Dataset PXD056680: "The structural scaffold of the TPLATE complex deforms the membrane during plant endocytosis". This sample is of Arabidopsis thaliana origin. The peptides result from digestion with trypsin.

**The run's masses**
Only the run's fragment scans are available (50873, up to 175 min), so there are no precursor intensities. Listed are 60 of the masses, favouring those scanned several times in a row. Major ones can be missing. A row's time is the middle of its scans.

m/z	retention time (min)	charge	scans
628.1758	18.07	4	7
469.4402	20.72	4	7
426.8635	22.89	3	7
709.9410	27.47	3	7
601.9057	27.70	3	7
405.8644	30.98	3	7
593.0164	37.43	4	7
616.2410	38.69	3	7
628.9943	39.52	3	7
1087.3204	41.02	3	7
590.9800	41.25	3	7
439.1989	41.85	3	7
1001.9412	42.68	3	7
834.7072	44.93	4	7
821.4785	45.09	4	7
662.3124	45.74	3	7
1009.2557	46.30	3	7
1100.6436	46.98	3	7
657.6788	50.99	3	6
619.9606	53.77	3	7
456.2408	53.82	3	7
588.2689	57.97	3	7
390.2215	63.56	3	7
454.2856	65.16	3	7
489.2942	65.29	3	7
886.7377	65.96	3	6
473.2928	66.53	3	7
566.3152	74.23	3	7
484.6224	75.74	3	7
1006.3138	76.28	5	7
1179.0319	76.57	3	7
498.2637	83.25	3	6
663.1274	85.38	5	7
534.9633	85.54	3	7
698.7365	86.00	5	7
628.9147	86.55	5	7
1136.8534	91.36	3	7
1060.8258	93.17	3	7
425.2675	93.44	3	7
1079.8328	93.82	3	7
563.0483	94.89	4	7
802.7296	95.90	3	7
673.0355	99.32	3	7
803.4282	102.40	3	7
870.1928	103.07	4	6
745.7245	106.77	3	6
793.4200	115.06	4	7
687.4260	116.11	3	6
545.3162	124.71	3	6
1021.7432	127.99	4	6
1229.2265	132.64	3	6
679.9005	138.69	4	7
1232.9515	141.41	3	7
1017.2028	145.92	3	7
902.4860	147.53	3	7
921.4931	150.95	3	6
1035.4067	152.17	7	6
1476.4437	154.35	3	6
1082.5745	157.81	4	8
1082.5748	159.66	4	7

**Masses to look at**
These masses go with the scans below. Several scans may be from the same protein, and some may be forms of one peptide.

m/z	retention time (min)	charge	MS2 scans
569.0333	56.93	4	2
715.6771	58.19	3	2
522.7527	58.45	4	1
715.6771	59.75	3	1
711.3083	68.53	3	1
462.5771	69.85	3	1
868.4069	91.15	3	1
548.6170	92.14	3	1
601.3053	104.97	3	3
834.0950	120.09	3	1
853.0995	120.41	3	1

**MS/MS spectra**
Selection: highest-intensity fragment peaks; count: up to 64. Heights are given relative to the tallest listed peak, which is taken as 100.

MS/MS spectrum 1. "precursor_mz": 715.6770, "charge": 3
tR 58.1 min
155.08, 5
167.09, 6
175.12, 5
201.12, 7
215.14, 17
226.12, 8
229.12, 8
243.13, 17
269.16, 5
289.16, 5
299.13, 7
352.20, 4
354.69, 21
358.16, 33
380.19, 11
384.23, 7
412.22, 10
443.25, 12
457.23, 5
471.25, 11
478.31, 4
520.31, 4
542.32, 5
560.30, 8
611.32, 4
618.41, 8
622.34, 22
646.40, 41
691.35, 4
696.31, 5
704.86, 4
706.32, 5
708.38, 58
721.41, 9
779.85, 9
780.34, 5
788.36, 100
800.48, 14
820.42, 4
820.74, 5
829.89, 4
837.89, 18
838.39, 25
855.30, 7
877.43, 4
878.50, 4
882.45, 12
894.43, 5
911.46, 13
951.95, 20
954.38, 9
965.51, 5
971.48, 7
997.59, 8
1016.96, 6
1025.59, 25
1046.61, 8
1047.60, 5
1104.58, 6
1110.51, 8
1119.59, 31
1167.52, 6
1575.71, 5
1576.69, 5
What each peak is:
175.12	y1
289.16	y2
622.34	y5
721.41	y6
1110.51	y9
696.31	y11++
1575.71	y13
788.36	y13++
837.89	y14++
894.43	y15++
951.95	y16++
243.13	b2
358.16	b3
471.25	b4
779.85	y13-NH3++
215.14	a2
443.25	a4
457.23	int. EDIV
838.39	y14++ isotope
Proposed sequence: LEDIVPSSH(+57.02)NC(+57.02)DVPHVNR
Confidence in the match: likely, 65%

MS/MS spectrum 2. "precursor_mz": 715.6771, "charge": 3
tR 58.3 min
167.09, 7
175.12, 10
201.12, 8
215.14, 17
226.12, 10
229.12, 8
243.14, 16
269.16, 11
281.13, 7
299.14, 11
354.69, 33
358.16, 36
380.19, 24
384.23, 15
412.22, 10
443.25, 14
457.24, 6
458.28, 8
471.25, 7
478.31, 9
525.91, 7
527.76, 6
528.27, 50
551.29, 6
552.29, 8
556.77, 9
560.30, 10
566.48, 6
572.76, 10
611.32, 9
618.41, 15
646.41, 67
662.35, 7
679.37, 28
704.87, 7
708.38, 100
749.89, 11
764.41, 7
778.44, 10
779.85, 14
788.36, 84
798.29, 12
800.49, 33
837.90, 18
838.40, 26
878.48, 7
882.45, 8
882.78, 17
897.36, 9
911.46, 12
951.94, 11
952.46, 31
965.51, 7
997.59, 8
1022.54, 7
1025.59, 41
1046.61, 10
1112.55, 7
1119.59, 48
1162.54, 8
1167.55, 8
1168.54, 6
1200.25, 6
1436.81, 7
What each peak is:
175.12	y1
679.37	y5
778.44	y6
788.36	y13++
837.90	y14++
951.94	y16++
243.14	b2
358.16	b3
471.25	b4
662.35	y5-NH3
779.85	y13-NH3++
215.14	a2
443.25	a4
457.24	int. EDIV
838.40	y14++ isotope
Proposed sequence: LEDIVPSSHNC(+57.02)DVPH(+57.02)VNR
Confidence in the match: long shot, 35%

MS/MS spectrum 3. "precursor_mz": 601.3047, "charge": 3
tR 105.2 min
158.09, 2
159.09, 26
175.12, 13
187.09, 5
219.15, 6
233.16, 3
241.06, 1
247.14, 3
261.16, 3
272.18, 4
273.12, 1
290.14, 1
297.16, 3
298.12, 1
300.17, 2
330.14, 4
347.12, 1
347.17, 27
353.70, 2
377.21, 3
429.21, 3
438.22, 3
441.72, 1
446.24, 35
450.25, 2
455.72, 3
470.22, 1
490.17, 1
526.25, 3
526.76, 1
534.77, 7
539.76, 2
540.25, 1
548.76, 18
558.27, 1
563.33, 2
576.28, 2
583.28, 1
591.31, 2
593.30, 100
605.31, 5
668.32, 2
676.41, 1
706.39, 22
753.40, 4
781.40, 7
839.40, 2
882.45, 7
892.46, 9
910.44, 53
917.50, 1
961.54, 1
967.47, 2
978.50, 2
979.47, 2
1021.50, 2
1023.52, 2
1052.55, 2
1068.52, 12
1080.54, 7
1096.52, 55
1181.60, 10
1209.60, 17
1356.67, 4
What each peak is:
175.12	y1
1096.52	y9
548.76	y9++
1209.60	y10
605.31	y10++
593.30	b5
706.39	b6
158.09	y1-NH3
539.76	y9-H2O++
540.25	y9-NH3++
187.09	b2-H2O
300.17	b3-H2O
576.28	b5-NH3
233.16	int. LF-CO
261.16	int. LF
Proposed sequence: FGLFQLDTNFIAMER
Confidence in the match: toss-up, 60%

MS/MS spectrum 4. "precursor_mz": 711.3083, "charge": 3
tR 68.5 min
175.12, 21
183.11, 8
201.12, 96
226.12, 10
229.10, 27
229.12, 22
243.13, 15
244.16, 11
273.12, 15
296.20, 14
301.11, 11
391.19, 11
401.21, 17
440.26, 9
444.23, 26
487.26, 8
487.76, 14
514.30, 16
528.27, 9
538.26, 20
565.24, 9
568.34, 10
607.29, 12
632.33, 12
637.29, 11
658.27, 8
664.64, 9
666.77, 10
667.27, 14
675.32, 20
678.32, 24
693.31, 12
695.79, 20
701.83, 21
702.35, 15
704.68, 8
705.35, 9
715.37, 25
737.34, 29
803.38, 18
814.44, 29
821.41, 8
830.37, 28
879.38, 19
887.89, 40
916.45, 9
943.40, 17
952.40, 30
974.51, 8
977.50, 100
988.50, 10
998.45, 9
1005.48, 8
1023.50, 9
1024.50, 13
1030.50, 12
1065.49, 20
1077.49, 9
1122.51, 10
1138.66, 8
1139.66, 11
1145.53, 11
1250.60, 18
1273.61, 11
What each peak is:
175.12	y1
391.19	y3
538.26	y4
675.32	y5
803.38	y6
916.45	y7
1030.50	y8
1145.53	y9
637.29	y10++
737.34	y12++
830.37	y14++
887.89	y15++
952.40	y16++
229.12	b2
693.31	y11-NH3++
879.38	y15-NH3++
943.40	y16-H2O++
201.12	a2
243.13	int. LE
Proposed sequence: DLEDGEAEQDNLQHFSER
Confidence in the match: near certain, 99%

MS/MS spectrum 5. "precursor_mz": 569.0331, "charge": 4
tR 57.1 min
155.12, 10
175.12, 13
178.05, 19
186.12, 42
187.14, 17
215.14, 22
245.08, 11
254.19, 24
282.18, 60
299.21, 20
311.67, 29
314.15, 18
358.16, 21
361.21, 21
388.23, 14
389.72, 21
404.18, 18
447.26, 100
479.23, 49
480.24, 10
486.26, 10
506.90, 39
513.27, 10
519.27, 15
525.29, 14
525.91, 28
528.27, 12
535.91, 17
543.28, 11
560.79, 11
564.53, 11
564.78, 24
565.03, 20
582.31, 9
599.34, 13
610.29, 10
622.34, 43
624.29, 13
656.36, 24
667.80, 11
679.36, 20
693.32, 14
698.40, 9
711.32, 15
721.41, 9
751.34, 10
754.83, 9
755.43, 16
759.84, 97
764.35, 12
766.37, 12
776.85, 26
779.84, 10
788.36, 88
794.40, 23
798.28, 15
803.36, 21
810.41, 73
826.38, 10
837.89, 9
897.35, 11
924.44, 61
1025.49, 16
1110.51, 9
What each peak is:
175.12	y1
388.23	y3
525.29	y4
622.34	y5
311.67	y5++
721.41	y6
361.21	y6++
1110.51	y9
624.29	y10++
667.80	y11++
711.32	y12++
759.84	y13++
506.90	y13+++
299.21	b2
543.28	b4
656.36	b5
755.43	b6
582.31	b10++
776.85	b13++
826.38	b14++
751.34	y13-NH3++
282.18	b2-NH3
564.53	parent-H2O++++
564.78	parent-NH3++++
358.16	int. LED
565.03	parent-NH3++++ isotope
Proposed sequence: K(+57.02)LEDIVPSSHNC(+57.02)DVPHVNR
Confidence in the match: toss-up, 55%
Runners-up: (+57.02)-KLEDIVPSSHNC(+57.02)DVPHVNR, long shot, 30%

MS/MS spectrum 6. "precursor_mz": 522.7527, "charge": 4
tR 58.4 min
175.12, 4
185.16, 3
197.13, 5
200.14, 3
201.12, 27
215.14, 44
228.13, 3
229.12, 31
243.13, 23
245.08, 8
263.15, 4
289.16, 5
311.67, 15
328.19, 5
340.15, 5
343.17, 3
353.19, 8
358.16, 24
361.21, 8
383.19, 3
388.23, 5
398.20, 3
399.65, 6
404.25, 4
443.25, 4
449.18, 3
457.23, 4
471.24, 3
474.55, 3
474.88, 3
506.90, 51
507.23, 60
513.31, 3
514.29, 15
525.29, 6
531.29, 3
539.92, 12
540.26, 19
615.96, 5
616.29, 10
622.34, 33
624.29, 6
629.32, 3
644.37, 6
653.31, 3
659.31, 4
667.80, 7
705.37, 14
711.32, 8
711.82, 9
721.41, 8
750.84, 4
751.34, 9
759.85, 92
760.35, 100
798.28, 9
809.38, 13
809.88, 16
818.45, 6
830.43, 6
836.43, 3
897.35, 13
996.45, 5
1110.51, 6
What each peak is:
175.12	y1
289.16	y2
388.23	y3
525.29	y4
263.15	y4++
622.34	y5
311.67	y5++
721.41	y6
361.21	y6++
836.43	y7
1110.51	y9
624.29	y10++
667.80	y11++
711.32	y12++
474.55	y12+++
759.85	y13++
506.90	y13+++
809.38	y14++
539.92	y14+++
615.96	y16+++
243.13	b2
358.16	b3
471.24	b4
750.84	y13-H2O++
751.34	y13-NH3++
340.15	b3-H2O
215.14	a2
443.25	a4
197.13	int. VP
201.12	int. DI-CO
229.12	int. DI
245.08	int. ED
328.19	int. DIV
457.23	int. EDIV
474.88	y12+++ isotope
507.23	y13+++ isotope
540.26	y14+++ isotope
616.29	y16+++ isotope
711.82	y12++ isotope
760.35	y13++ isotope
809.88	y14++ isotope
Proposed sequence: LEDIVPSSHNC(+57.02)DVPHVNR
Confidence in the match: near certain, 99%

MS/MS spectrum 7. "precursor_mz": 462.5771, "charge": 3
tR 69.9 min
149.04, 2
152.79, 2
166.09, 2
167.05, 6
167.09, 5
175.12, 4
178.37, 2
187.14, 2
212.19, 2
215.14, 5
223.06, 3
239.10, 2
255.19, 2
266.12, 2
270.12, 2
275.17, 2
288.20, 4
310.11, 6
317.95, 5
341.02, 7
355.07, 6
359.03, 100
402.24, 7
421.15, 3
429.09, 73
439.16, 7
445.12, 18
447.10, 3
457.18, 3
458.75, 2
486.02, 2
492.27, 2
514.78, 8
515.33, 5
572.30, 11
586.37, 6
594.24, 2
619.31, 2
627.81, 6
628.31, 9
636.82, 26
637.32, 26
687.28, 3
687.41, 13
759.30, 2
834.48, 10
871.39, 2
What each peak is:
175.12	y1
288.20	y2
402.24	y3
586.37	y5
687.41	y6
834.48	y7
514.78	y8++
572.30	y9++
636.82	y10++
871.39	b7
627.81	y10-H2O++
215.14	a2
421.15	int. EDH(+57.02)-H2O
439.16	int. EDH(+57.02)
457.18	int. DH(+57.02)F
628.31	y10-H2O++ isotope
637.32	y10++ isotope
Proposed sequence: IEDH(+57.02)FTALNLR
Confidence in the match: likely, 75%

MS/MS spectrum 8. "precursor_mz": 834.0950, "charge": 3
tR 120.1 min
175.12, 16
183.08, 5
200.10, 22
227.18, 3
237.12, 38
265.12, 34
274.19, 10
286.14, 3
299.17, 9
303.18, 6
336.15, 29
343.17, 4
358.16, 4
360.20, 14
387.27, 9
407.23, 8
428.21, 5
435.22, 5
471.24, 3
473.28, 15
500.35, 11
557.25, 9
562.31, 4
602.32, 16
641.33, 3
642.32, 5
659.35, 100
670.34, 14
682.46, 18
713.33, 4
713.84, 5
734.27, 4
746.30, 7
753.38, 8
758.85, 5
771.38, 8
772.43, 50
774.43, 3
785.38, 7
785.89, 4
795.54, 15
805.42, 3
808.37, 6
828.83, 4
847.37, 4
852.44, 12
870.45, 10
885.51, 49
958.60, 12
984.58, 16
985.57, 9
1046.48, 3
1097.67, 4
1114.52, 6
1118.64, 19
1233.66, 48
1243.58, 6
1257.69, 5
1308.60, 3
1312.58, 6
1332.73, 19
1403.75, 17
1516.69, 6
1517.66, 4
What each peak is:
175.12	y1
303.18	y2
360.20	y3
473.28	y4
602.32	y5
659.35	y6
772.43	y7
885.51	y8
984.58	y9
1097.67	y10
1257.69	y11
200.10	b2
299.17	b3
428.21	b4
557.25	b5
670.34	b6
771.38	b7
870.45	b8
1114.52	b10
1243.58	b11
1516.69	b13
343.17	y3-NH3
641.33	y6-H2O
642.32	y6-NH3
183.08	b2-NH3
753.38	b7-H2O
852.44	b8-H2O
227.18	int. LL
358.16	int. VEE
471.24	int. VEEL
Proposed sequence: AQVEELTVDEEC(+57.02)LVLLGEIGQR
Confidence in the match: near certain, 99%

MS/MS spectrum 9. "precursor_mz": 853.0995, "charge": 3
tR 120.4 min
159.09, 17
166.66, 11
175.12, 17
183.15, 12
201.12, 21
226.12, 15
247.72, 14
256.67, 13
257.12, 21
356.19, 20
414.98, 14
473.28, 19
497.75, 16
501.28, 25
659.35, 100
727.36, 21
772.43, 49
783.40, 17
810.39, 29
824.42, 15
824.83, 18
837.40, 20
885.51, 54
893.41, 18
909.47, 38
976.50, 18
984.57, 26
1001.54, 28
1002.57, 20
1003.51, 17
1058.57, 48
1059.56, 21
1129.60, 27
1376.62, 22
What each peak is:
175.12	y1
473.28	y4
659.35	y6
772.43	y7
885.51	y8
984.57	y9
257.12	b2
356.19	b3
727.36	b6
810.39	b7-H2O
909.47	b8-H2O
201.12	int. TV
Proposed sequence: (+57.02)-AQVEELTVDEEC(+57.02)LVLLGEIGQR
Confidence in the match: long shot, 35%

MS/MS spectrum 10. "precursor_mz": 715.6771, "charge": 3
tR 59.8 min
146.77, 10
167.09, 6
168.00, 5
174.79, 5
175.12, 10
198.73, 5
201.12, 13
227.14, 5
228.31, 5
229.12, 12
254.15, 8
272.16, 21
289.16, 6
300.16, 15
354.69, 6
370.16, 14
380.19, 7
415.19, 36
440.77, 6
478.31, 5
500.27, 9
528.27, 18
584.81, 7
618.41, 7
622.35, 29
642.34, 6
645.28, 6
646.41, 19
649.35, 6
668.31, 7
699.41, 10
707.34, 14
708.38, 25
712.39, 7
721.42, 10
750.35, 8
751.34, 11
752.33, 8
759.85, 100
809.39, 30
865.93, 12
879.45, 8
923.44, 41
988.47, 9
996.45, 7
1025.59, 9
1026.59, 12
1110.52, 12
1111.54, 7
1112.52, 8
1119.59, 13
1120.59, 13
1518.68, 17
What each peak is:
175.12	y1
289.16	y2
622.35	y5
721.42	y6
1110.52	y9
1518.68	y13
759.85	y13++
809.39	y14++
865.93	y15++
923.44	y16++
300.16	b2
415.19	b3
528.27	b4
751.34	y13-NH3++
272.16	a2
500.27	a4
201.12	int. DI-CO
229.12	int. DI
Proposed sequence: (+57.02)-LEDIVPSSHNC(+57.02)DVPHVNR
Confidence in the match: toss-up, 40%
Runners-up: LE(+57.02)DIVPSSHNC(+57.02)DVPHVNR, long shot, 30%

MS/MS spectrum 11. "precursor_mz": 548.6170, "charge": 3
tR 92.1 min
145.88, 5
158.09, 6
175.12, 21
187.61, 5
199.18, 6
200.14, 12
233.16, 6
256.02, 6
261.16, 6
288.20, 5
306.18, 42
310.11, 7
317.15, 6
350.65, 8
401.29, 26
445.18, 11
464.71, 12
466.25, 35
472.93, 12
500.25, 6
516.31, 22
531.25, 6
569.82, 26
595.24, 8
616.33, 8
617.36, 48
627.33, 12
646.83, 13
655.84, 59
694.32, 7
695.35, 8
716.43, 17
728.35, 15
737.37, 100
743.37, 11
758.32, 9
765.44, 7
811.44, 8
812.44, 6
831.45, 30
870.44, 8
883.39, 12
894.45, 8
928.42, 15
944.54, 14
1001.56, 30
What each peak is: none made
Proposed sequence: unassigned

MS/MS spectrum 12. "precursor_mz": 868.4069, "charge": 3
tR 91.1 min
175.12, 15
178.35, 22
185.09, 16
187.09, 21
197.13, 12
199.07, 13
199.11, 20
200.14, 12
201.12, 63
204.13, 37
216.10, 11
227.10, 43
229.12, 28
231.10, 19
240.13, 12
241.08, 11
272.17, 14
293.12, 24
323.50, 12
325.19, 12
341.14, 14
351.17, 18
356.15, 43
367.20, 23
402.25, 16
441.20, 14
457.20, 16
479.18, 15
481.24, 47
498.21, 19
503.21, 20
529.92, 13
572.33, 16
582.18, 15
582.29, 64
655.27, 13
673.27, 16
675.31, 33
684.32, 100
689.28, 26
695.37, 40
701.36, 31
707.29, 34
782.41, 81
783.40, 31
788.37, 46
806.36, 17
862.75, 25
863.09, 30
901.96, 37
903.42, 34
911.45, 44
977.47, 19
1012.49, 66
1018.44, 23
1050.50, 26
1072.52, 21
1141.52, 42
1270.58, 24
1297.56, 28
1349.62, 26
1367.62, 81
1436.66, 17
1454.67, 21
What each peak is:
204.13	y2
367.20	y3
481.24	y5
582.29	y6
695.37	y7
782.41	y8
911.45	y9
1012.49	y10
1141.52	y11
1270.58	y12
1367.62	y13
684.32	y13++
1454.67	y14
229.12	b2
707.29	b6
806.36	b7
1349.62	y13-H2O
675.31	y13-H2O++
1436.66	y14-H2O
503.21	b4-H2O
689.28	b6-H2O
1018.44	b9-H2O
201.12	a2
185.09	int. SP
199.11	int. PE-CO
216.10	int. TGG
227.10	int. PE
231.10	int. TE
293.12	int. YE
356.15	int. PEE
457.20	int. PEET
479.18	int. YEGE
673.27	int. PEETES
Proposed sequence: EVYEGEVTELSPEETESLTGGYGK
Confidence in the match: very likely, 90%

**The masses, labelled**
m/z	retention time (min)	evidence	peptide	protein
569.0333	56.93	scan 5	K(+57.02)LEDIVPSSHNC(+57.02)DVPHVNR (site uncertain)	ELF5A-2 (or a close relative)
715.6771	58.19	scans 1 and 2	LEDIVPSSH(+57.02)NC(+57.02)DVPHVNR (uncertain)	ELF5A-2 (or a close relative), if the peptide is right
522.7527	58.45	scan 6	LEDIVPSSHNC(+57.02)DVPHVNR	ELF5A-2 (or a close relative)
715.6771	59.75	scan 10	(+57.02)-LEDIVPSSHNC(+57.02)DVPHVNR (only a guess)	ELF5A-2 (or a close relative), if the peptide is right
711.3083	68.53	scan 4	DLEDGEAEQDNLQHFSER	a variant or close relative of SNL2
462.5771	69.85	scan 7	IEDH(+57.02)FTALNLR (uncertain)	SNL2 (or a close relative), if the peptide is right
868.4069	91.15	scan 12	EVYEGEVTELSPEETESLTGGYGK	RIN1
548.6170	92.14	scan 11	not assigned	-
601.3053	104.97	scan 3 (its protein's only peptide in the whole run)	FGLFQLDTNFIAMER (uncertain)	hypothetical protein (A0A7G2FEQ1), if the peptide is right (rests on one peptide)
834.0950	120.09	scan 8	AQVEELTVDEEC(+57.02)LVLLGEIGQR	RIN1
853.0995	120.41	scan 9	(+57.02)-AQVEELTVDEEC(+57.02)LVLLGEIGQR (only a guess)	RIN1, if the peptide is right

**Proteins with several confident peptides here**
- Scans 5 and 6: 2 peptides of Eukaryotic translation initiation factor 5A-2 (ELF5A-2, Q93VP3). These scans cover residues 69-87 of its 159 residues. Each could also come from a close relative. Scans 1, 2 and 10 may belong here too.
- Scans 8 and 12: 2 peptides of RuvB-like protein 1 (RIN1, Q9FMR9). These scans cover residues 132-155 and 381-402 of its 458 residues. Scan 9 may belong here too.